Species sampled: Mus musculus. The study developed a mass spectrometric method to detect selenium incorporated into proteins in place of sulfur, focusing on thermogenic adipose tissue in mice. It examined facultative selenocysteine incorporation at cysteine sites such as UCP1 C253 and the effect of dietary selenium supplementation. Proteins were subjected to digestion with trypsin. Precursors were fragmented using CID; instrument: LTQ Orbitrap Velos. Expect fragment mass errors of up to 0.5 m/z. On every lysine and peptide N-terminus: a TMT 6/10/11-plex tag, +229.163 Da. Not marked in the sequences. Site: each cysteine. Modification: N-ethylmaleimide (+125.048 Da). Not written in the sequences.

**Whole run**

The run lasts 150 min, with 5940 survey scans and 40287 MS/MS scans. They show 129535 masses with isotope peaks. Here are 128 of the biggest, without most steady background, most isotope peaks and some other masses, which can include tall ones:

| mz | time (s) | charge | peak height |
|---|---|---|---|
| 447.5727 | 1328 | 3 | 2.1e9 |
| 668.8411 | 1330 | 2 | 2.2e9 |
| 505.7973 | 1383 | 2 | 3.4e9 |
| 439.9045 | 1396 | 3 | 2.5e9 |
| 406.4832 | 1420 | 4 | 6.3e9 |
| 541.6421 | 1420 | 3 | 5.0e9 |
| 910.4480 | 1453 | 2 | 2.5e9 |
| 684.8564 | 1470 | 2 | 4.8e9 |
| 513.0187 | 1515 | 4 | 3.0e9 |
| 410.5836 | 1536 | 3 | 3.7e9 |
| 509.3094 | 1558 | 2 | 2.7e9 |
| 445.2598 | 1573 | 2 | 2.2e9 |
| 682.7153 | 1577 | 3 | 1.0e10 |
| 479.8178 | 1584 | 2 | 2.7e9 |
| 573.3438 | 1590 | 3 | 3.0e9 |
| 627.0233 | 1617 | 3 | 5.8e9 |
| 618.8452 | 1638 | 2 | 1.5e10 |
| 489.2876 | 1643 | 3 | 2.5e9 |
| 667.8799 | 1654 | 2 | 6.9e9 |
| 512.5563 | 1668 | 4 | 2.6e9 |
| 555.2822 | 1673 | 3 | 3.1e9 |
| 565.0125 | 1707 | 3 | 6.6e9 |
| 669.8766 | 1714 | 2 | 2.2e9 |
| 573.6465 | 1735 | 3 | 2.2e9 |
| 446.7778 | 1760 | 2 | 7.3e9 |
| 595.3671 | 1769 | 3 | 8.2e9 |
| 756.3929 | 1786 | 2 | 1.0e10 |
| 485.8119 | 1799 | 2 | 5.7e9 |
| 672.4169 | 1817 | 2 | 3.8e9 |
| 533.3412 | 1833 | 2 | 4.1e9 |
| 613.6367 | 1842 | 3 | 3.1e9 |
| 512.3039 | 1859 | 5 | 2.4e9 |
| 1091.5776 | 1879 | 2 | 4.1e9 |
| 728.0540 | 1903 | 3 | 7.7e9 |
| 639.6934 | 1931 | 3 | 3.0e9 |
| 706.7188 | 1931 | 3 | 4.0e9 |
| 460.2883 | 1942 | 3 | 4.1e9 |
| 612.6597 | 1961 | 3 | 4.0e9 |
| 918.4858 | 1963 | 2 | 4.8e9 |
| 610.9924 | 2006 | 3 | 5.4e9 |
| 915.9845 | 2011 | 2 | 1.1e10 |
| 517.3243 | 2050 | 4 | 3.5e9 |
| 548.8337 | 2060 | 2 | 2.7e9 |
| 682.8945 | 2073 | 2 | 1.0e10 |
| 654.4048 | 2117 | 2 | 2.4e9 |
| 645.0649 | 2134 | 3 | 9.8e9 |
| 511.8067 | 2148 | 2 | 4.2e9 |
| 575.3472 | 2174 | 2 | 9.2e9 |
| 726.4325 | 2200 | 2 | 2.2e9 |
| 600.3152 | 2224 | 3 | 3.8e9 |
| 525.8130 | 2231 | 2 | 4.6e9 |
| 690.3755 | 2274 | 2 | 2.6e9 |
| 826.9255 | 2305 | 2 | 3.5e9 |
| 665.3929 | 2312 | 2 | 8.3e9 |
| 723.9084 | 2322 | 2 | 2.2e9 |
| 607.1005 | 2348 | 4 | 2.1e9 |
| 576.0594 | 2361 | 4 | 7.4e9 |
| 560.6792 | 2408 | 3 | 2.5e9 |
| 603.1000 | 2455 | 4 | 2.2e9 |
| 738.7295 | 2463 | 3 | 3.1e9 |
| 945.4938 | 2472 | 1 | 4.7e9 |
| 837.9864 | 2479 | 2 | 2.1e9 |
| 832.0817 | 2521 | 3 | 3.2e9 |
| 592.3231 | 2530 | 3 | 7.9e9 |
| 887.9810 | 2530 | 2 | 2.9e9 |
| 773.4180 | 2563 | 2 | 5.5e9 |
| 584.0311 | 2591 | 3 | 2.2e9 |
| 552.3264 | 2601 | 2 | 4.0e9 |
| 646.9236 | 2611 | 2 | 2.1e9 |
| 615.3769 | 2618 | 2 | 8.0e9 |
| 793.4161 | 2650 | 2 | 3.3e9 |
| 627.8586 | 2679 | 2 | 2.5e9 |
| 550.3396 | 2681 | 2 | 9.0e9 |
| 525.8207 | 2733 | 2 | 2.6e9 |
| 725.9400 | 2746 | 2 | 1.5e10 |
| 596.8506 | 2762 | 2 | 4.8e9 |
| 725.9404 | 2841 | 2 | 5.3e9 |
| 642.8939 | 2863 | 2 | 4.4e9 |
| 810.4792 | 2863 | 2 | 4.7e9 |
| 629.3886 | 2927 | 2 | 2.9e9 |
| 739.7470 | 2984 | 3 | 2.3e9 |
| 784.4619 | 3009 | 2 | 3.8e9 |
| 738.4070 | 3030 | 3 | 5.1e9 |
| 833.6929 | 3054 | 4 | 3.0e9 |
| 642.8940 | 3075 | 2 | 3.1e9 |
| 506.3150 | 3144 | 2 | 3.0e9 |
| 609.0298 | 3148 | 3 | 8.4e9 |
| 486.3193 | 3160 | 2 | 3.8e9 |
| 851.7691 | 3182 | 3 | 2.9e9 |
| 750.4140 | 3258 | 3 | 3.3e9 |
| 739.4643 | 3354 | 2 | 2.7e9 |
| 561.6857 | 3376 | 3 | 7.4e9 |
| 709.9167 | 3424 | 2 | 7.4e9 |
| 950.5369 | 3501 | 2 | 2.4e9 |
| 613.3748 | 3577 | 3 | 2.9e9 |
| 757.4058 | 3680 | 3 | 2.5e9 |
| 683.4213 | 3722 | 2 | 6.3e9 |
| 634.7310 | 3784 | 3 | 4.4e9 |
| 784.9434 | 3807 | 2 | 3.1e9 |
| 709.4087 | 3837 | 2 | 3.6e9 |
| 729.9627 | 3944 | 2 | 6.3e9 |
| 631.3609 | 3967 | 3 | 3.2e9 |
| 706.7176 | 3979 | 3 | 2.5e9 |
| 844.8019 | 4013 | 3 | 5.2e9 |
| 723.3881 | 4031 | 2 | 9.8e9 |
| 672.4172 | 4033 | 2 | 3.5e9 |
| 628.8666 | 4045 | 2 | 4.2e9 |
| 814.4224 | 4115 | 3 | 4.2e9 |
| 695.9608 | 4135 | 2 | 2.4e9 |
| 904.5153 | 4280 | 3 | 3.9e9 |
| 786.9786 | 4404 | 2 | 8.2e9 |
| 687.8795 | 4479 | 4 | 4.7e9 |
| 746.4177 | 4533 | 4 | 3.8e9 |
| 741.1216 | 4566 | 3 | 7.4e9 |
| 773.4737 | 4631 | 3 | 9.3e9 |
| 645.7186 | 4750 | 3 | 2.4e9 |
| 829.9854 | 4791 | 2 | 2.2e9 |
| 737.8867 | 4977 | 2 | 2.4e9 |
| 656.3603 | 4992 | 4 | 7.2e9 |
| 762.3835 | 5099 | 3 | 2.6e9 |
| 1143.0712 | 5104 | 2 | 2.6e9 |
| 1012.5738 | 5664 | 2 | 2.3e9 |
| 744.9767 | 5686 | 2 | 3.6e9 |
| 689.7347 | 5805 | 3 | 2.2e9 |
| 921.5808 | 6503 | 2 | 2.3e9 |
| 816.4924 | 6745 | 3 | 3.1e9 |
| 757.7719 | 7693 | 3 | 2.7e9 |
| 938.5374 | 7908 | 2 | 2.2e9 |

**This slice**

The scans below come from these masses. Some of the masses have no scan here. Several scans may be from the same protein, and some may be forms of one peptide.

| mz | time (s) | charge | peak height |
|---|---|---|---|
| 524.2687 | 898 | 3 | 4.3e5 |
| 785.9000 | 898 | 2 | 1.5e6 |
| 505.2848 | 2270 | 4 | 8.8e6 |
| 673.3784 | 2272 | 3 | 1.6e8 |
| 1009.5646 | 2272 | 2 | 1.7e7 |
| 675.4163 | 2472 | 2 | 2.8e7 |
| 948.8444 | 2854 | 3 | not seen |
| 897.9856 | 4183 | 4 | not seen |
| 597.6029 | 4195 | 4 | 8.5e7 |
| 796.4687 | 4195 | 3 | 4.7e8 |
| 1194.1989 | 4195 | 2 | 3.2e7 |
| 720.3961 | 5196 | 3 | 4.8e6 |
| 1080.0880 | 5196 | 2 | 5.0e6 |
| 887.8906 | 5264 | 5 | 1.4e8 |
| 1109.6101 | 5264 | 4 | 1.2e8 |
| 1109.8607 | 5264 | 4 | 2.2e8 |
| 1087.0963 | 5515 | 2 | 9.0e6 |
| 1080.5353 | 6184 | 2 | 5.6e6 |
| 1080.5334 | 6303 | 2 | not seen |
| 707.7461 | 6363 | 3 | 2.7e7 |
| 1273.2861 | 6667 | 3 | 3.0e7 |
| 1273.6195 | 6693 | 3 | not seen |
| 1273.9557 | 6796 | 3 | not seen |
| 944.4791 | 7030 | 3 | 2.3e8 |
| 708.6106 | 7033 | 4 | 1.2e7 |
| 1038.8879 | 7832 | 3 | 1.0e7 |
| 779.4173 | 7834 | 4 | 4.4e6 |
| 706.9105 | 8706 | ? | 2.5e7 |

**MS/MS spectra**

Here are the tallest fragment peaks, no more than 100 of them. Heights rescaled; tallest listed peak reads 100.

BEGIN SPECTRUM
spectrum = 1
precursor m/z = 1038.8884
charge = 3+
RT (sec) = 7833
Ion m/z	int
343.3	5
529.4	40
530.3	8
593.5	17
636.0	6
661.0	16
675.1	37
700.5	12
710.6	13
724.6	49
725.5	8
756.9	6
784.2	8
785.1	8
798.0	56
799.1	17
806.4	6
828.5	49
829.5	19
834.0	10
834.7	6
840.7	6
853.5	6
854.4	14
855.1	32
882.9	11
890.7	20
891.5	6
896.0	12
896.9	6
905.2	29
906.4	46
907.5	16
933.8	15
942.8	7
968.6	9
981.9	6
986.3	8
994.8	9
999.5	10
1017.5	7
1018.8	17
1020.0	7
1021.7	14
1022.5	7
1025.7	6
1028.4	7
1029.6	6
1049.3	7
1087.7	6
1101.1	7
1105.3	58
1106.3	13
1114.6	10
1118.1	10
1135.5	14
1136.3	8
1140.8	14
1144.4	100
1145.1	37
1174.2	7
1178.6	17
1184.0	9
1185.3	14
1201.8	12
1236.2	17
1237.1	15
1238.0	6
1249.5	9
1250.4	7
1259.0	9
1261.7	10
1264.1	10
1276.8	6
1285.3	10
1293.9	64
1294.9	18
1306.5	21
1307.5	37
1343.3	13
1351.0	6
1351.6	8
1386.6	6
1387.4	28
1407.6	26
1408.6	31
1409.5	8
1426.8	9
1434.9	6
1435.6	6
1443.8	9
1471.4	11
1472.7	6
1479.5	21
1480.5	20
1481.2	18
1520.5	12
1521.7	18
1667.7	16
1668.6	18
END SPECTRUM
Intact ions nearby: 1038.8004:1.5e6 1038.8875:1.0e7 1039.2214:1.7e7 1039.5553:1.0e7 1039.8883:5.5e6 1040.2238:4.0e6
Suggested sequence: IADIADKYVFITGCDTGFGNLAAR, probability 0.99
Identified fragments:
| m/z | ion |
|---|---|
| 343.3 | b1 |
| 529.4 | b3 |
| 530.3 | b3 13C |
| 593.5 | b7++ |
| 675.1 | b8++ |
| 724.6 | b9++ |
| 798.0 | b10++ |
| 828.5 | b6 |
| 829.5 | b6 13C |
| 834.7 | y15++ |
| 854.4 | b11++ |
| 905.2 | b12++ |
| 906.4 | y9 |
| 907.5 | y9 13C |
| 933.8 | b13++ |
| 1021.7 | y10 |
| 1022.5 | y10 13C |
| 1105.3 | b15++ |
| 1144.4 | y18++ |
| 1184.0 | b17++ |
| 1201.8 | y19++ |
| 1249.5 | y11 |
| 1250.4 | y11 13C |
| 1293.9 | y21++ |
| 1306.5 | y12 |
| 1343.3 | b20++ |
| 1386.6 | y23++ |
| 1407.6 | y13 |
| 1520.5 | y14 |
| 1667.7 | y15 |
| 1668.6 | y15 13C |

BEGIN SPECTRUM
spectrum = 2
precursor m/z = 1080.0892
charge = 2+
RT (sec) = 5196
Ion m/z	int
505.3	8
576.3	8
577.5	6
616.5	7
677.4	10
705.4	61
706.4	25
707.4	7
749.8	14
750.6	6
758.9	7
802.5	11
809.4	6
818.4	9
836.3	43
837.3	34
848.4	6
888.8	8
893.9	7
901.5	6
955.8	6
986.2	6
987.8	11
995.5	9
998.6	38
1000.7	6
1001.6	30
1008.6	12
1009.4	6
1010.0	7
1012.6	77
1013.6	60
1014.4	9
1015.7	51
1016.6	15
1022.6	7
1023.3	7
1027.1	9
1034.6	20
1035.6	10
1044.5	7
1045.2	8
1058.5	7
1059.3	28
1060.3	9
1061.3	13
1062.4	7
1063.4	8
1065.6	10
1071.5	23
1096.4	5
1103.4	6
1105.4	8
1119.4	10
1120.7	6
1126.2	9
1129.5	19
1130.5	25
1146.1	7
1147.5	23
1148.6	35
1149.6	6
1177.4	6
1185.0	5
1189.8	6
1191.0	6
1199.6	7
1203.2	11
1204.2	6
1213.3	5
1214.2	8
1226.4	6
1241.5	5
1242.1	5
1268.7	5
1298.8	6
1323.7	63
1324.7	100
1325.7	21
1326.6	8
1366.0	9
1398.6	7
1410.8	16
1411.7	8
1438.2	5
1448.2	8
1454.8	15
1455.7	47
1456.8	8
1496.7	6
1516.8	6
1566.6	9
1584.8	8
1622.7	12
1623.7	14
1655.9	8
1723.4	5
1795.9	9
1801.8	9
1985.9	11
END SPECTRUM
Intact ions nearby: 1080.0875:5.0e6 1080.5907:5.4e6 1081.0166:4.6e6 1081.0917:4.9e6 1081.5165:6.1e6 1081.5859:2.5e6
Suggested sequence: TSSAEMPTIPLGSAVEAIR, probability 0.90
Identified fragments:
| m/z | ion |
|---|---|
| 505.3 | b3 |
| 576.3 | b4 |
| 677.4 | a5 |
| 705.4 | b5 |
| 706.4 | b5 13C |
| 802.5 | y8 |
| 818.4 | b6-H2O |
| 836.3 | b6 |
| 995.5 | y10-NH3 |
| 1012.6 | y10 |
| 1013.6 | y10 13C |
| 1034.6 | b8 |
| 1035.6 | b8 13C |
| 1129.5 | b9-H2O |
| 1147.5 | b9 |
| 1323.7 | y13 |
| 1454.8 | y14 |

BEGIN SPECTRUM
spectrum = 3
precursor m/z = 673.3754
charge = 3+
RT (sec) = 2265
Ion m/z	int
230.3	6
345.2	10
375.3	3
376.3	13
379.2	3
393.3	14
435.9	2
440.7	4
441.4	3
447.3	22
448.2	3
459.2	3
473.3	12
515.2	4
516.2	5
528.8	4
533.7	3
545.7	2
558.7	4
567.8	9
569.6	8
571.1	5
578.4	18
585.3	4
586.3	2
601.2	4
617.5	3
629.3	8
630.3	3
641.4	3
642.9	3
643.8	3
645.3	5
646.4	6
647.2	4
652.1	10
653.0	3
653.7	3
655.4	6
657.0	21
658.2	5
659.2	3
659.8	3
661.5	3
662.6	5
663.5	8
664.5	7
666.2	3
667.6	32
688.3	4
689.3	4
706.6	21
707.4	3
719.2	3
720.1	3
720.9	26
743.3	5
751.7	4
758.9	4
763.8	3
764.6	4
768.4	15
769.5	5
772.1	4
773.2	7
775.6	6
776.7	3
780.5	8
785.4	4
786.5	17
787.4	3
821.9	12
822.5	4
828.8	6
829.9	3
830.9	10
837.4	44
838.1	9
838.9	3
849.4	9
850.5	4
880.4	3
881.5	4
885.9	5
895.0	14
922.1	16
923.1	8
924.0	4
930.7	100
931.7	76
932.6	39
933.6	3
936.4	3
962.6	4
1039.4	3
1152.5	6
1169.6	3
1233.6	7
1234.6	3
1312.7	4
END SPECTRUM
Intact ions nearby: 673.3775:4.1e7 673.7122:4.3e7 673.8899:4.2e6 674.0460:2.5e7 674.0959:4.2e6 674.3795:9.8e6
Suggested sequence: DNGIRPSSLE[+14.0157]QMAK, probability 0.90
Identified fragments:
| m/z | ion |
|---|---|
| 345.2 | b1 |
| 376.3 | y1 |
| 393.3 | b5++ |
| 447.3 | y2 |
| 448.2 | y2 13C |
| 459.2 | b2 |
| 528.8 | b8++ |
| 578.4 | y3 |
| 585.3 | b9++ |
| 617.5 | y9++ |
| 629.3 | b4 |
| 630.3 | b4 13C |
| 657.0 | b10++ |
| 667.6 | precursor-H2O+++ |
| 706.6 | y4 |
| 707.4 | y4 13C |
| 720.9 | b11++ |
| 768.4 | b5-NH3 |
| 769.5 | b5-NH3 13C |
| 780.5 | y12++ |
| 785.4 | b5 |
| 786.5 | b12++ |
| 821.9 | b13++ |
| 837.4 | y13++ |
| 849.4 | y5 |
| 850.5 | y5 13C |
| 962.6 | y6 |
| 1169.6 | b9 |
| 1233.6 | y9 |
| 1234.6 | y9 13C |
| 1312.7 | b10 |

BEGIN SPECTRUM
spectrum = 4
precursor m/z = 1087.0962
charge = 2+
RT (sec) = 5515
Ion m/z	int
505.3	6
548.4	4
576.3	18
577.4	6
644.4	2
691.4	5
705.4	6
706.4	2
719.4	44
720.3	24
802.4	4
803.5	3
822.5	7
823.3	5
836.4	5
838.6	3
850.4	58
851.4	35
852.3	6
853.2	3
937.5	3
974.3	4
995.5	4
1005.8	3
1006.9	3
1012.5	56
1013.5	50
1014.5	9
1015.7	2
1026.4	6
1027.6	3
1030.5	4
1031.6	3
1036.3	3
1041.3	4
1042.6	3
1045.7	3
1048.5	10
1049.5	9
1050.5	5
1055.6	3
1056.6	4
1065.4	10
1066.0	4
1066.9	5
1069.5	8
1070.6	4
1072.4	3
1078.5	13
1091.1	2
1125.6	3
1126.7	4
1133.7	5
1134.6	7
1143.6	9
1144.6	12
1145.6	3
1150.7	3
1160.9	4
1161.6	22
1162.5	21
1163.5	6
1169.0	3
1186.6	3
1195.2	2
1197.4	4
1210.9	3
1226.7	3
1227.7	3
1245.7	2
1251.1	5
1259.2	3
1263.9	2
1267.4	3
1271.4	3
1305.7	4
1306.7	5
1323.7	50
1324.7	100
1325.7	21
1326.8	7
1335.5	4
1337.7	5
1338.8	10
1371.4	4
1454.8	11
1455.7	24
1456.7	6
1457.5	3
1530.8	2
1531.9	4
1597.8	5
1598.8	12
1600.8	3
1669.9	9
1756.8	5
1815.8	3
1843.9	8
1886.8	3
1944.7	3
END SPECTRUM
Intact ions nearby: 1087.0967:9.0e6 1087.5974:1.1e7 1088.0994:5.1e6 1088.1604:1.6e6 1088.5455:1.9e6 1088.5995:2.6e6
Suggested sequence: TSSAE[+14.0157]MPTIPLGSAVEAIR, probability 0.40
Identified fragments:
| m/z | ion |
|---|---|
| 505.3 | b3 |
| 576.3 | b4 |
| 577.4 | b4 13C |
| 691.4 | a5 |
| 719.4 | b5 |
| 720.3 | b5 13C |
| 802.4 | y8 |
| 822.5 | a6 |
| 850.4 | b6 |
| 851.4 | b6 13C |
| 995.5 | y10-NH3 |
| 1012.5 | y10 |
| 1030.5 | b8-H2O |
| 1031.6 | b8-H2O 13C |
| 1048.5 | b8 |
| 1125.6 | y11 |
| 1143.6 | b9-H2O |
| 1144.6 | b9-NH3 |
| 1145.6 | b9-NH3 13C |
| 1161.6 | b9 |
| 1226.7 | y12 |
| 1305.7 | y13-H2O |
| 1306.7 | y13-NH3 |
| 1323.7 | y13 |
| 1454.8 | y14 |
| 1597.8 | y15 |

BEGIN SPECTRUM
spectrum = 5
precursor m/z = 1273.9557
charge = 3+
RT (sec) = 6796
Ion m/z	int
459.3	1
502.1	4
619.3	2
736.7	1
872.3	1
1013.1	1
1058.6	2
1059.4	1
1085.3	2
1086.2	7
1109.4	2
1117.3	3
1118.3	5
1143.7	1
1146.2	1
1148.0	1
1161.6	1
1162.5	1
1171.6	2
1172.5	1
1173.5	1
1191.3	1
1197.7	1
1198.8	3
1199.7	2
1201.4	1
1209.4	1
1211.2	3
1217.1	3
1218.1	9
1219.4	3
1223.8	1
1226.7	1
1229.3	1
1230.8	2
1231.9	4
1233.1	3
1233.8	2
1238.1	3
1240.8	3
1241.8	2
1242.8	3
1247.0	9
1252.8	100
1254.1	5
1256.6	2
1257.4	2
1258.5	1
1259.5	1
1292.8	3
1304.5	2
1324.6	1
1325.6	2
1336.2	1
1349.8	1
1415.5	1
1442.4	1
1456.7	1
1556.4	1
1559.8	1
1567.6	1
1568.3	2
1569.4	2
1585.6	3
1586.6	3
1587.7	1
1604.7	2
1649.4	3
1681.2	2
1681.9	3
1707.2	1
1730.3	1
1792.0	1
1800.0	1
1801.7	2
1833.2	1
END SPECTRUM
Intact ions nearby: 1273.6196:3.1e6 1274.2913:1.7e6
Suggested sequence: NDYSYWLSTPEPMPM[+15.9949]SMAPISGDNIRPFISR selected as M+2, probability 0.20 / NDYSYWLSTPEPM[+15.9949]PMSMAPISGDNIRPFISR selected as M+2, probability 0.20 / NDYSYWLSTPEPMPMSM[+15.9949]APISGDNIRPFISR selected as M+2, probability 0.20 / NDYSYWLSTPEPM[+15.9949]PMSMAPISGDN[+0.9840]IRPFISR selected as M+1, probability 0.10
Identified fragments, taking the likeliest candidate:
| m/z | ion |
|---|---|
| 1171.6 | b7 |
| 1172.5 | b7 13C |
| 1585.6 | b11 |
| 1586.6 | b11 13C |

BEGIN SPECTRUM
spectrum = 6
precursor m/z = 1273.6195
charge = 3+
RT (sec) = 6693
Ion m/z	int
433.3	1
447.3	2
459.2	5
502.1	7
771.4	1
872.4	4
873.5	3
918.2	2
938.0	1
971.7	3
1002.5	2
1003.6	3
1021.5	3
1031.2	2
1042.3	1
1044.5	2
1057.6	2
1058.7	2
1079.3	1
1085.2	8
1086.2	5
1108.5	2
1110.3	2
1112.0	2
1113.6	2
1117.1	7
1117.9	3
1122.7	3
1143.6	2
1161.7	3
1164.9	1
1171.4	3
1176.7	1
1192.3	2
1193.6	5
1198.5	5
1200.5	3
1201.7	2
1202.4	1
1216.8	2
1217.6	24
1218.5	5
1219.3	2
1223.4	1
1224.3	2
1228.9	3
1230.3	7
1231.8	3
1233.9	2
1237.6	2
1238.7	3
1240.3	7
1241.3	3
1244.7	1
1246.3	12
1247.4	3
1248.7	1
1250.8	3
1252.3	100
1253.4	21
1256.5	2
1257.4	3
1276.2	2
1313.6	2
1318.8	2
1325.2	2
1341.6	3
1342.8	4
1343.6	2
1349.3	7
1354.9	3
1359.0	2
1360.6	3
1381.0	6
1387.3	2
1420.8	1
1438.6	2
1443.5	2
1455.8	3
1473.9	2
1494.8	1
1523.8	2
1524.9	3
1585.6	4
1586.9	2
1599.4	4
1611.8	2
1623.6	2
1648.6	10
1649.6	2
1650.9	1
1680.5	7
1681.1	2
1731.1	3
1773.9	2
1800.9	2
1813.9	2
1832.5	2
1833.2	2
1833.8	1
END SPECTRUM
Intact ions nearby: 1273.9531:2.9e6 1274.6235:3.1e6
Suggested sequence: NDYSYWLSTPEPMPMSM[+15.9949]APISGDNIRPFISR selected as M+1, probability 0.45 / NDYSYWLSTPEPMPM[+15.9949]SMAPISGDNIRPFISR selected as M+1, probability 0.25 / NDYSYWLSTPEPM[+15.9949]PMSMAPISGDNIRPFISR selected as M+1, probability 0.05 / NDYSYWLSTPEPMPMSMAP[+15.9949]ISGDNIRPFISR selected as M+1, probability 0.05
Identified fragments, taking the likeliest candidate:
| m/z | ion |
|---|---|
| 459.2 | b2 |
| 872.4 | b5 |
| 873.5 | b5 13C |
| 1002.5 | y8 |
| 1021.5 | b15++ |
| 1117.1 | y20++ |
| 1171.4 | b7 |
| 1341.6 | b9-H2O |
| 1438.6 | b10-H2O |
| 1473.9 | y26++ |
| 1585.6 | b11 |
| 1648.6 | b27++ |
| 1680.5 | y29++ |

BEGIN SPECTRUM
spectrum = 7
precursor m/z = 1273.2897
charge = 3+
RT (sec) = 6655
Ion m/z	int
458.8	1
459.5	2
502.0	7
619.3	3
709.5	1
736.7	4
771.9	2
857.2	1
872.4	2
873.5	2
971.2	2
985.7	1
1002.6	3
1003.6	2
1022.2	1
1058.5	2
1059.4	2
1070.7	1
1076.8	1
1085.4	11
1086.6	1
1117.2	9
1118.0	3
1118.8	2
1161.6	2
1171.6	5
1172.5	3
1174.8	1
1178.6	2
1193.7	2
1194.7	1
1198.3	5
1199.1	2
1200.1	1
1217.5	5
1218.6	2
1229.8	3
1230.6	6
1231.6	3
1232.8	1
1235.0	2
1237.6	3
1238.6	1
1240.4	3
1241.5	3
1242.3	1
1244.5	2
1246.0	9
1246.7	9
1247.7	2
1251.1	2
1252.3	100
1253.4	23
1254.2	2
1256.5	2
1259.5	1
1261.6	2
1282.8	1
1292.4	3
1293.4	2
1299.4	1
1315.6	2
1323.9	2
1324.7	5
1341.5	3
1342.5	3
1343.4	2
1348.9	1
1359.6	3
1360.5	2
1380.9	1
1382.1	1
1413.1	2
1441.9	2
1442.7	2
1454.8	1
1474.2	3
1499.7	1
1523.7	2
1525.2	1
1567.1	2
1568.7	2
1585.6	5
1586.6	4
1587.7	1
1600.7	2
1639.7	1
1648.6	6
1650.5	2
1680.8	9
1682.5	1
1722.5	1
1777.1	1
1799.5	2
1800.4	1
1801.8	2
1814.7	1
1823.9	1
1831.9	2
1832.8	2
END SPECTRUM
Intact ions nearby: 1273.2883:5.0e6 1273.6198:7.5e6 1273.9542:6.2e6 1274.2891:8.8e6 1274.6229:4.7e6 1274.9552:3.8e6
Suggested sequence: NDYSYWLSTPEPMPMSM[+15.9949]APISGDNIRPFISR, probability 0.35 / NDYSYWLSTPEPMPM[+15.9949]SMAPISGDNIRPFISR, probability 0.35 / NDYSYWLSTPEPM[+15.9949]PMSMAPISGDNIRPFISR, probability 0.30
Identified fragments, taking the likeliest candidate:
| m/z | ion |
|---|---|
| 502.0 | y8++ |
| 619.3 | y5 |
| 1002.6 | y8 |
| 1003.6 | y8 13C |
| 1058.5 | b6 |
| 1059.4 | b6 13C |
| 1117.2 | y20++ |
| 1171.6 | b7 |
| 1172.5 | b7 13C |
| 1240.4 | b8-H2O |
| 1241.5 | b8-NH3 |
| 1341.5 | b9-H2O |
| 1342.5 | b9-H2O 13C |
| 1359.6 | b9 |
| 1360.5 | b9 13C |
| 1585.6 | b11 |
| 1586.6 | b11 13C |
| 1680.8 | y29++ |

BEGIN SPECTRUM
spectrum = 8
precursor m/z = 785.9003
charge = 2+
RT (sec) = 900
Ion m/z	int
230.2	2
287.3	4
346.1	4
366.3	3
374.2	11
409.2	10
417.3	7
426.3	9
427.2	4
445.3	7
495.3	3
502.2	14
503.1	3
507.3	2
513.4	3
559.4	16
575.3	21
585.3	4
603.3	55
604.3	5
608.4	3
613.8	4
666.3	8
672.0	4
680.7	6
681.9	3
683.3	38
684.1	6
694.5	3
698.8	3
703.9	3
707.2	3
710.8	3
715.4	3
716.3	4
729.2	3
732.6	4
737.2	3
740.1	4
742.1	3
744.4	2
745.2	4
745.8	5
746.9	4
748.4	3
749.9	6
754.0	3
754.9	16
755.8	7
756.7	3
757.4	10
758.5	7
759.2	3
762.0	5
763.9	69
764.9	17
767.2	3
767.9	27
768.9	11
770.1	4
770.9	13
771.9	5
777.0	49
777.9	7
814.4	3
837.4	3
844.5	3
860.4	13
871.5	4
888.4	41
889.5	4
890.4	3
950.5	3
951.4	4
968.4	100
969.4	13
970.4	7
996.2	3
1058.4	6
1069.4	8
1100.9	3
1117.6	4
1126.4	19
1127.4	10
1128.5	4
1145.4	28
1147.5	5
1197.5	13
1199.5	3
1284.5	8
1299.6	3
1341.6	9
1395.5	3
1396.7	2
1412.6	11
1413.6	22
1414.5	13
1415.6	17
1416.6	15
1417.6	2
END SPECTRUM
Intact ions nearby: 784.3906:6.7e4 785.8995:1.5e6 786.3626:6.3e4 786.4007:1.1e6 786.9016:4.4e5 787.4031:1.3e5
Suggested sequence: GSAGTPGMP[+15.9949]GSPGPR, probability 0.99
Identified fragments:
| m/z | ion |
|---|---|
| 287.3 | b1 |
| 374.2 | b2 |
| 409.2 | y4-NH3 |
| 426.3 | y4 |
| 445.3 | b3 |
| 495.3 | y5-H2O |
| 502.2 | b4 |
| 503.1 | b4 13C |
| 513.4 | y5 |
| 575.3 | a5 |
| 585.3 | b5-H2O |
| 603.3 | b5 |
| 604.3 | b5 13C |
| 666.3 | y7-NH3 |
| 683.3 | y7 |
| 684.1 | y7 13C |
| 757.4 | b7 |
| 777.0 | precursor-H2O++ |
| 814.4 | y8 |
| 860.4 | a8 |
| 888.4 | b8 |
| 889.5 | b8 13C |
| 950.5 | y10-H2O |
| 951.4 | y10-NH3 |
| 968.4 | y10 |
| 969.4 | y10 13C |
| 1058.4 | b10 |
| 1069.4 | y11 |
| 1126.4 | y12 |
| 1127.4 | y12 13C |
| 1145.4 | b11 |
| 1197.5 | y13 |
| 1284.5 | y14 |
| 1299.6 | b13 |

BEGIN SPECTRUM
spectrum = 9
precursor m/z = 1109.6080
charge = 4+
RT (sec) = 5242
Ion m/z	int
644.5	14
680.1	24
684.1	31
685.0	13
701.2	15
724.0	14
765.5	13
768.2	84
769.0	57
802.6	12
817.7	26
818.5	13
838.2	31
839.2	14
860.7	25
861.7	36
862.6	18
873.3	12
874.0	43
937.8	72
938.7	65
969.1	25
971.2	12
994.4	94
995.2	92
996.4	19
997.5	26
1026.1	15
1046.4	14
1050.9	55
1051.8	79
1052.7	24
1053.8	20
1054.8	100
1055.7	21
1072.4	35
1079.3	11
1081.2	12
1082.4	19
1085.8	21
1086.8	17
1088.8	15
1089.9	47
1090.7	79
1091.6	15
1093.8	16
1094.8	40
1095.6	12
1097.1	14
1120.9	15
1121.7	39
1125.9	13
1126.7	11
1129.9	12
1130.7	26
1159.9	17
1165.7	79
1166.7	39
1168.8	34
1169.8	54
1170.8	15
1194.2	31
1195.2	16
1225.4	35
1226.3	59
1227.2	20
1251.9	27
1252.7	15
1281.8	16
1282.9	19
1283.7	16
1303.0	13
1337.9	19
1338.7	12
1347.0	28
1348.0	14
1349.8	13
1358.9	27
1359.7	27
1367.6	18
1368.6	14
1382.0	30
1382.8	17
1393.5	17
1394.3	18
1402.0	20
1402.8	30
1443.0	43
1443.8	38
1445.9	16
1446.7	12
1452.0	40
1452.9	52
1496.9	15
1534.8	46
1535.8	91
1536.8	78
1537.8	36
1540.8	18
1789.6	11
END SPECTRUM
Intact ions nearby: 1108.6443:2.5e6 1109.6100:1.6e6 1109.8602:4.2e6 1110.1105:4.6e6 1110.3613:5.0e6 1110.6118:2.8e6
Suggested sequence: TKGDTPASAASTGAAQIISAAGDTLSVPAPAVQHEDTIK, probability 0.99
Identified fragments:
| m/z | ion |
|---|---|
| 644.5 | b9++ |
| 680.1 | b10++ |
| 768.2 | y12++ |
| 802.6 | b13++ |
| 838.2 | b14++ |
| 860.7 | b4 |
| 937.8 | b16++ |
| 994.4 | b17++ |
| 1089.9 | y19++ |
| 1129.9 | b20++ or b7 |
| 1168.8 | y21++ |
| 1225.4 | y22++ |
| 1281.8 | y23++ |
| 1402.0 | b26++ |
| 1534.8 | y12 |
| 1535.8 | b29++ |

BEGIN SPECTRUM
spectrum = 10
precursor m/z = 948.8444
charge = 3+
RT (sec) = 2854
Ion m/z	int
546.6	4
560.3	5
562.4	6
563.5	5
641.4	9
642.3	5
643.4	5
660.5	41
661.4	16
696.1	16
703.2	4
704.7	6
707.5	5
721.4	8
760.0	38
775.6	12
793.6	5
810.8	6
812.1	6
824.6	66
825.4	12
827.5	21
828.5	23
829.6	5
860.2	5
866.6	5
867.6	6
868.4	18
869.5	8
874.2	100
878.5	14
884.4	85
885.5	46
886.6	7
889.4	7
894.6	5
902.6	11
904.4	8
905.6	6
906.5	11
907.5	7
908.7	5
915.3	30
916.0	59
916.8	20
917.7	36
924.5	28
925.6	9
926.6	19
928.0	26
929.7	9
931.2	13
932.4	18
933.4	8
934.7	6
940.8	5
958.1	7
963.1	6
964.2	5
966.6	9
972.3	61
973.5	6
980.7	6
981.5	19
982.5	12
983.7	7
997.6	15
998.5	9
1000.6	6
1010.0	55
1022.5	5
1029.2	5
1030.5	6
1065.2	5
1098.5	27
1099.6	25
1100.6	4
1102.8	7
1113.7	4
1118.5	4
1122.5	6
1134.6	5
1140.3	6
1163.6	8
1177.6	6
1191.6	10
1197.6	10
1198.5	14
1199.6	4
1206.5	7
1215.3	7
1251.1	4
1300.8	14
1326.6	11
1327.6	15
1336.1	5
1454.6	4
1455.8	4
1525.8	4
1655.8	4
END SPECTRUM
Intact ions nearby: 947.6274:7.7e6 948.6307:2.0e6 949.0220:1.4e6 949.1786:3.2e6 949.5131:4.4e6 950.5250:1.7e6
Suggested sequence: VIAQ[+0.9840]PENHAEAQEVTIGPQSVAVAR, probability 0.35 / VIAQPEN[+0.9840]HAEAQEVTIGPQSVAVAR, probability 0.25
Identified fragments, taking the likeliest candidate:
| m/z | ion |
|---|---|
| 560.3 | b8++ |
| 660.5 | b10++ |
| 696.1 | b11++ |
| 721.4 | b5-H2O |
| 760.0 | b12++ |
| 824.6 | b13++ |
| 827.5 | y8 |
| 868.4 | b6 |
| 869.5 | b6 13C |
| 874.2 | b14++ |
| 884.4 | y9 |
| 885.5 | y9 13C |
| 915.3 | b15-H2O++ |
| 924.5 | b15++ |
| 932.4 | y18++ |
| 981.5 | b16++ |
| 997.6 | y10 |
| 998.5 | y10 13C |
| 1010.0 | b17++ |
| 1098.5 | y11 |
| 1197.6 | y12 |
| 1326.6 | y13 |
| 1525.8 | y15 |

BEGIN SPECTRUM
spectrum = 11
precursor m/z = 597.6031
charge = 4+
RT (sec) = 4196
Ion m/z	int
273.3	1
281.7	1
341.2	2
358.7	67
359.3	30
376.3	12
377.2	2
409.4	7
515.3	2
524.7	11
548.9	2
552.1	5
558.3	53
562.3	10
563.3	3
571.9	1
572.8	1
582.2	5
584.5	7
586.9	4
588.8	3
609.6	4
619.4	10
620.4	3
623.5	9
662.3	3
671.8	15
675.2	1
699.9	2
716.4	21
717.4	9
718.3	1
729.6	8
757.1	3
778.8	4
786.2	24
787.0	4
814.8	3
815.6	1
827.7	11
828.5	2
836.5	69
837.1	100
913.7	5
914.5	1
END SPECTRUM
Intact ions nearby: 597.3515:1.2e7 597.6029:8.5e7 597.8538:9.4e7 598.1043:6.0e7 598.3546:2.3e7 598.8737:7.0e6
Suggested sequence: KELDSITPDITPGWK, probability 0.99
Identified fragments:
| m/z | ion |
|---|---|
| 358.7 | b2++ or y4++ |
| 376.3 | y1 |
| 377.2 | y1 13C |
| 409.4 | y5++ |
| 562.3 | y2 |
| 563.3 | y2 13C |
| 619.4 | y3 |
| 620.4 | y3 13C |
| 623.5 | b7++ |
| 671.8 | b8++ |
| 716.4 | y4 or b2 |
| 729.6 | b9++ |
| 786.2 | b10++ |
| 827.7 | b11-H2O++ or y13-H2O++ |
| 836.5 | y13++ or b11++ |

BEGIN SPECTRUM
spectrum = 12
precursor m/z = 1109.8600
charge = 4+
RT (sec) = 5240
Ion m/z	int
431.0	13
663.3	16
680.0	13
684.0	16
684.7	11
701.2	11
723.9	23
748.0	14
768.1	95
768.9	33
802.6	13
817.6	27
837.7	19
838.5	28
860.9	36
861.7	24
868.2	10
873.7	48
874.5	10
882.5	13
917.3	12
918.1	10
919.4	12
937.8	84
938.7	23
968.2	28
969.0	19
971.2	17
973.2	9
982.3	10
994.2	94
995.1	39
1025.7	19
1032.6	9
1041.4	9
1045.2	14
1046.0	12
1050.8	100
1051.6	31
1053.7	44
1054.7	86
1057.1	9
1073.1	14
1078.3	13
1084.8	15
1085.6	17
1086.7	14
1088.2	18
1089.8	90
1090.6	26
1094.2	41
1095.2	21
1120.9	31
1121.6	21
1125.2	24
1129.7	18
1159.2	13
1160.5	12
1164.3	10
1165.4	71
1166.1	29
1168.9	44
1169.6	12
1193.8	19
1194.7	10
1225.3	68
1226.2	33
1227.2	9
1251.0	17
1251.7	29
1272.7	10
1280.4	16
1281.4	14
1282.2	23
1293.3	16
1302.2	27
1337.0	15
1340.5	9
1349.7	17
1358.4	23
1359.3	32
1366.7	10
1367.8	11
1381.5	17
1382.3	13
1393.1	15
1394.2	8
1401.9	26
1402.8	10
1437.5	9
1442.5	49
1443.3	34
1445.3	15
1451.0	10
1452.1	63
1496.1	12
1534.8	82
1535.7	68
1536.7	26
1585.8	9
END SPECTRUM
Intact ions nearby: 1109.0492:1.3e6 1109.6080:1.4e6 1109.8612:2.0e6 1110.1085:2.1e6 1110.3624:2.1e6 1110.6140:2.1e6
Suggested sequence: TKGDTPASAASTGAAQIISAAGDTLSVPAPAVQHEDTIK selected as M+1, probability 0.85
Identified fragments:
| m/z | ion |
|---|---|
| 431.0 | b4++ |
| 723.9 | b11++ |
| 860.9 | b4 |
| 873.7 | b15++ |
| 937.8 | b16++ |
| 994.2 | b17++ |
| 1089.8 | y19++ |
| 1094.2 | b19++ |
| 1165.4 | b21++ |
| 1168.9 | y21++ |
| 1225.3 | y22++ |
| 1302.2 | b24++ |
| 1381.5 | y25++ |
| 1496.1 | y28++ |

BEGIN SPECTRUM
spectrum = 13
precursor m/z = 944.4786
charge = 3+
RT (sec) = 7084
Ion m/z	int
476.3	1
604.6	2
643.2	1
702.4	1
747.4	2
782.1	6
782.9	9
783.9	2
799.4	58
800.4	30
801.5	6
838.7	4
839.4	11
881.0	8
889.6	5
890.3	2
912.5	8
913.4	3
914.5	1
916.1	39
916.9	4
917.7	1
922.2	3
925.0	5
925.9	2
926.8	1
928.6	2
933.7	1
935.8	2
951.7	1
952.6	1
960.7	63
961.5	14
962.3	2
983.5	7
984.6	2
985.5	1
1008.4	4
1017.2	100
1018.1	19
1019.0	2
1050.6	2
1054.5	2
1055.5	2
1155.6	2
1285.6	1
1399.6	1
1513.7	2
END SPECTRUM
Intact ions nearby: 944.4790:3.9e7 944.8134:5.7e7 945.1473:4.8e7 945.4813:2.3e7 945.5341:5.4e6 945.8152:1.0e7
Suggested sequence: VNCSDNEFTQALTAAIPPESLTR, probability 0.90
Identified fragments:
| m/z | ion |
|---|---|
| 799.4 | y7 |
| 800.4 | y7 13C |
| 838.7 | b12++ |
| 889.6 | b13++ |
| 912.5 | y8 |
| 913.4 | y8 13C |
| 916.1 | b14-H2O++ |
| 925.0 | b14++ |
| 960.7 | b15++ |
| 983.5 | y9 |
| 984.6 | y9 13C |
| 1017.2 | b16++ |
| 1155.6 | y11 |

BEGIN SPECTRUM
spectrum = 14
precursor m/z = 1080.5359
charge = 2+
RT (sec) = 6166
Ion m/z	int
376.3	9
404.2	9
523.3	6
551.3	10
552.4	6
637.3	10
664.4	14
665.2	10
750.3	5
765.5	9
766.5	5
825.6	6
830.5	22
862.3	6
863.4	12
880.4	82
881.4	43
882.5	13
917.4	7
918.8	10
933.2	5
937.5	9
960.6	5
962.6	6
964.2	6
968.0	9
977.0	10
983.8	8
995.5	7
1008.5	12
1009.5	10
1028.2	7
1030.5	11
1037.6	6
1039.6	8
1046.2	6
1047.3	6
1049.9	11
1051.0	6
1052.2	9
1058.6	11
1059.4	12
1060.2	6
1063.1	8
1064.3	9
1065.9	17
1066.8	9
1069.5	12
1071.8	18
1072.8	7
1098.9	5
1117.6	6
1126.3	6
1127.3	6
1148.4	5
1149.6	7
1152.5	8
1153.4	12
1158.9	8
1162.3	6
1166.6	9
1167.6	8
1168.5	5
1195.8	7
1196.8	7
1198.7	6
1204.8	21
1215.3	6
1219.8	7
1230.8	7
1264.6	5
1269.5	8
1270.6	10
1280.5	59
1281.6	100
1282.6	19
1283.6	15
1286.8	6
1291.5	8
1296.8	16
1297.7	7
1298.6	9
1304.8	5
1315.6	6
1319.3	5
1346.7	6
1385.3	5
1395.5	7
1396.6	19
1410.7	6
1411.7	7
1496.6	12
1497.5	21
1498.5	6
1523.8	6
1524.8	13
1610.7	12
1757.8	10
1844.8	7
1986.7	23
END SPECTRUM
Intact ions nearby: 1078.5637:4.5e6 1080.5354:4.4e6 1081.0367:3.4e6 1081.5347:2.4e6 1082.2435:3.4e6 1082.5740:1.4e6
Suggested sequence: SSFLTDGASAMLIMSEDR, probability 0.99
Identified fragments:
| m/z | ion |
|---|---|
| 404.2 | b2 |
| 523.3 | a3 |
| 551.3 | b3 |
| 637.3 | y5 |
| 664.4 | b4 |
| 750.3 | y6 |
| 765.5 | b5 |
| 766.5 | b5 13C |
| 863.4 | y7 |
| 880.4 | b6 |
| 881.4 | b6 13C |
| 937.5 | b7 |
| 1008.5 | b8 |
| 1009.5 | b8 13C |
| 1152.5 | y10 |
| 1166.6 | b10 |
| 1167.6 | b10 13C |
| 1280.5 | y12 |
| 1395.5 | y13 |
| 1410.7 | b12 |
| 1496.6 | y14 |
| 1523.8 | b13 |

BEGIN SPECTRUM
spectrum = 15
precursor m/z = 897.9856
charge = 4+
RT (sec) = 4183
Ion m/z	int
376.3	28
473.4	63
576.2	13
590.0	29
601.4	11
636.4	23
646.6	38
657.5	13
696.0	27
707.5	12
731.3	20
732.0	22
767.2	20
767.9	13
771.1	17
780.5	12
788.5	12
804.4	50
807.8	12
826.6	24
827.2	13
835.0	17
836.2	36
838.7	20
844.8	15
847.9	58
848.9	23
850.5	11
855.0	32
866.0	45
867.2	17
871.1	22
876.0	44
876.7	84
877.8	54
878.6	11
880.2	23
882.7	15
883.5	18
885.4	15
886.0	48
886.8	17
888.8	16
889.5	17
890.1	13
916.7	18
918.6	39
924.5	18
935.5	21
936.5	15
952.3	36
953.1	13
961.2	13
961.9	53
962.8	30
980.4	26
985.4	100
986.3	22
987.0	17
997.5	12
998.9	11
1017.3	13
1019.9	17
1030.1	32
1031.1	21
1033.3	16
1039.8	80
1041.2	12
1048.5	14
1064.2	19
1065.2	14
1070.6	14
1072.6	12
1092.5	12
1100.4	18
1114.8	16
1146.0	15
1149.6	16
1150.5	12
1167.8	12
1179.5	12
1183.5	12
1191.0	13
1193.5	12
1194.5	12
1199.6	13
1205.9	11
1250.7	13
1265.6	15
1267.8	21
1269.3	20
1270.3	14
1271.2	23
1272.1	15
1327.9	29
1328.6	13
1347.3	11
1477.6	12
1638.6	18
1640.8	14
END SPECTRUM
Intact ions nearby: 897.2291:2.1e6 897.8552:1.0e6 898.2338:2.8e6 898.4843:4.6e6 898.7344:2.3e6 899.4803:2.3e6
Suggested sequence: KDGGQYALVAACAAGGQGHAMIVEAYPK, probability 0.99
Identified fragments:
| m/z | ion |
|---|---|
| 376.3 | y1 |
| 473.4 | y2 |
| 590.0 | b7++ |
| 636.4 | y3 |
| 646.6 | b8++ |
| 696.0 | b9++ |
| 707.5 | y4 |
| 767.2 | b11++ or y20+++ |
| 804.4 | b20+++ or y21+++ |
| 836.2 | y5 |
| 847.9 | b21+++ |
| 918.6 | b23+++ or y6-NH3 |
| 935.5 | y6 |
| 936.5 | y6 13C |
| 952.3 | b14++ |
| 961.9 | b24+++ |
| 985.4 | b25+++ |
| 1039.8 | b26+++ |
| 1048.5 | y7 |
| 1100.4 | y19++ |
| 1149.6 | y20++ |
| 1179.5 | y8 |
| 1205.9 | b20++ |
| 1250.7 | y9 |
| 1271.2 | b21++ |
| 1327.9 | b22++ |
| 1477.6 | b25++ |

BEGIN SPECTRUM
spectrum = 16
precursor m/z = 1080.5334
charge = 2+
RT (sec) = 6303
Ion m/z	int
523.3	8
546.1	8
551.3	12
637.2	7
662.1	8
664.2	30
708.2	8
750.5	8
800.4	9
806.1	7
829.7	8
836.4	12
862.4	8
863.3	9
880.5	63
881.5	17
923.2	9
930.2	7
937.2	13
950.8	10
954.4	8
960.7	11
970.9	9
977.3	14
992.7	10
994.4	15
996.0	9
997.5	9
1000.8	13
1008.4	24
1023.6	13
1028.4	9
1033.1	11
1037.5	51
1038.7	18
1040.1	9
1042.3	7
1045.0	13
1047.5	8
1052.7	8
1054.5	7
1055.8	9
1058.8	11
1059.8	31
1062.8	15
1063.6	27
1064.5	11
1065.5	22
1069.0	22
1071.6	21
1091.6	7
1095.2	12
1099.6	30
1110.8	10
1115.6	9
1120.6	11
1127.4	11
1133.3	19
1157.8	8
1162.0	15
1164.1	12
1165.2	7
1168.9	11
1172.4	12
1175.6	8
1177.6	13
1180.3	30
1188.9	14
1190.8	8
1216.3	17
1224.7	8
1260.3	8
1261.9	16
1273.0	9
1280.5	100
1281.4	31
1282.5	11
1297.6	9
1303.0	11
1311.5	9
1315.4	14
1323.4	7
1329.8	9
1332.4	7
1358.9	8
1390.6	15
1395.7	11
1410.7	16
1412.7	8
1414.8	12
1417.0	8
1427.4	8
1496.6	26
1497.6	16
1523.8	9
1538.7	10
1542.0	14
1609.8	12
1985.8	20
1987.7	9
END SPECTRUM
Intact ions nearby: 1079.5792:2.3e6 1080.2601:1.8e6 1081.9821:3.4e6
The same precursor as scan 14, but 2 min later. The peaks in common include scan 14's b8, b12, b13, y5, y7, y12, y13 and y14.
Suggested sequence: SSFLTDGASAMLIMSEDR, probability 0.99
Identified fragments:
| m/z | ion |
|---|---|
| 523.3 | a3 |
| 551.3 | b3 |
| 637.2 | y5 |
| 664.2 | b4 |
| 862.4 | b6-H2O |
| 863.3 | y7 |
| 880.5 | b6 |
| 881.5 | b6 13C |
| 977.3 | y8-NH3 |
| 994.4 | y8 |
| 1008.4 | b8 |
| 1047.5 | y9-H2O |
| 1065.5 | y9 |
| 1071.6 | precursor-H2O++ |
| 1280.5 | y12 |
| 1281.4 | y12 13C |
| 1297.6 | b11 |
| 1395.7 | y13 |
| 1410.7 | b12 |
| 1496.6 | y14 |
| 1497.6 | y14 13C |
| 1523.8 | b13 |
| 1609.8 | y15 |
| 1985.8 | b17 |

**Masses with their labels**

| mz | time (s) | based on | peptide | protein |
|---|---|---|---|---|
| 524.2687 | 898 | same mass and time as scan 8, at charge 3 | GSAGTPGMP[+15.9949]GSPGPR | Col4a1 |
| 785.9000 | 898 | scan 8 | GSAGTPGMP[+15.9949]GSPGPR | Col4a1 |
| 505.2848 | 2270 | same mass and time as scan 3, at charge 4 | DNGIRPSSLE[+14.0157]QMAK | Hadhb |
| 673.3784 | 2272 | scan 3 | DNGIRPSSLE[+14.0157]QMAK | Hadhb |
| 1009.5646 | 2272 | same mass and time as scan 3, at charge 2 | DNGIRPSSLE[+14.0157]QMAK | Hadhb |
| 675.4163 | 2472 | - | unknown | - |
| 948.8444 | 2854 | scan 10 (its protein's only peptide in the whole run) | VIAQ[+0.9840]PENHAEAQEVTIGPQSVAVAR (only a guess) | Nectin2, if the peptide is right (rests on one peptide) |
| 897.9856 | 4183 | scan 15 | KDGGQYALVAACAAGGQGHAMIVEAYPK | Hadhb |
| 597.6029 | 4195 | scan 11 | KELDSITPDITPGWK | Immt |
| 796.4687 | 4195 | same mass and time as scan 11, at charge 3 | KELDSITPDITPGWK | Immt |
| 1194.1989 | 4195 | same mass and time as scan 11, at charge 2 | KELDSITPDITPGWK | Immt |
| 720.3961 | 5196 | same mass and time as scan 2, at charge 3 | TSSAEMPTIPLGSAVEAIR | Immt |
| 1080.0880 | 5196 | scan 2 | TSSAEMPTIPLGSAVEAIR | Immt |
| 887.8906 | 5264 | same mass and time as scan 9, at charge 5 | TKGDTPASAASTGAAQIISAAGDTLSVPAPAVQHEDTIK | Immt |
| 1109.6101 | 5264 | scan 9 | TKGDTPASAASTGAAQIISAAGDTLSVPAPAVQHEDTIK | Immt |
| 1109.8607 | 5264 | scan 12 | TKGDTPASAASTGAAQIISAAGDTLSVPAPAVQHEDTIK selected as M+1 | Immt |
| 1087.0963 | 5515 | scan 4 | TSSAE[+14.0157]MPTIPLGSAVEAIR (only a guess) | Immt, if the peptide is right |
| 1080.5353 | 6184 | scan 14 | SSFLTDGASAMLIMSEDR | Hadhb |
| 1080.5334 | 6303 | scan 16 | SSFLTDGASAMLIMSEDR | Hadhb |
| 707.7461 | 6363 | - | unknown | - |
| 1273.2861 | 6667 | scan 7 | NDYSYWLSTPEPMPMSM[+15.9949]APISGDNIRPFISR (site uncertain) | Col4a1 |
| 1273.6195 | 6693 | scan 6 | NDYSYWLSTPEPMPMSM[+15.9949]APISGDNIRPFISR selected as M+1 (site uncertain) | Col4a1 |
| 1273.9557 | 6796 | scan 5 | NDYSYWLSTPEPMPM[+15.9949]SMAPISGDNIRPFISR selected as M+2 (only a guess) | Col4a1, if the peptide is right |
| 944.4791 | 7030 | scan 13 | VNCSDNEFTQALTAAIPPESLTR | Immt |
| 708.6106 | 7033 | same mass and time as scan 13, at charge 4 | VNCSDNEFTQALTAAIPPESLTR | Immt |
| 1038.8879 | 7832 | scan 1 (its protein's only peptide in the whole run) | IADIADKYVFITGCDTGFGNLAAR | Dhrs9 (rests on one peptide) |
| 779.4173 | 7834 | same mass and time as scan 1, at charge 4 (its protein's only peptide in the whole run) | IADIADKYVFITGCDTGFGNLAAR | Dhrs9 (rests on one peptide) |
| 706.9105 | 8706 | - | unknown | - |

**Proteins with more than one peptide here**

- Scans 2, 9, 11, 12 and 13: 4 peptides of MICOS complex subunit Mic60 (Immt, Q8CAQ8). These scans cover residues 131-169, 370-384 and 581-622 of its 757 residues. Scan 4 may belong here too.
- Scans 3, 14, 15 and 16: 3 peptides of Trifunctional enzyme subunit beta, mitochondrial (Hadhb, Q99JY0). These scans cover residues 279-292, 309-326 and 448-475 of its 475 residues.
- Scans 6, 7 and 8: 2 peptides of Collagen alpha-1(IV) chain (Col4a1, P02463). These scans cover residues 1085-1099 and 1517-1547 of its 1669 residues. Scan 5 may belong here too.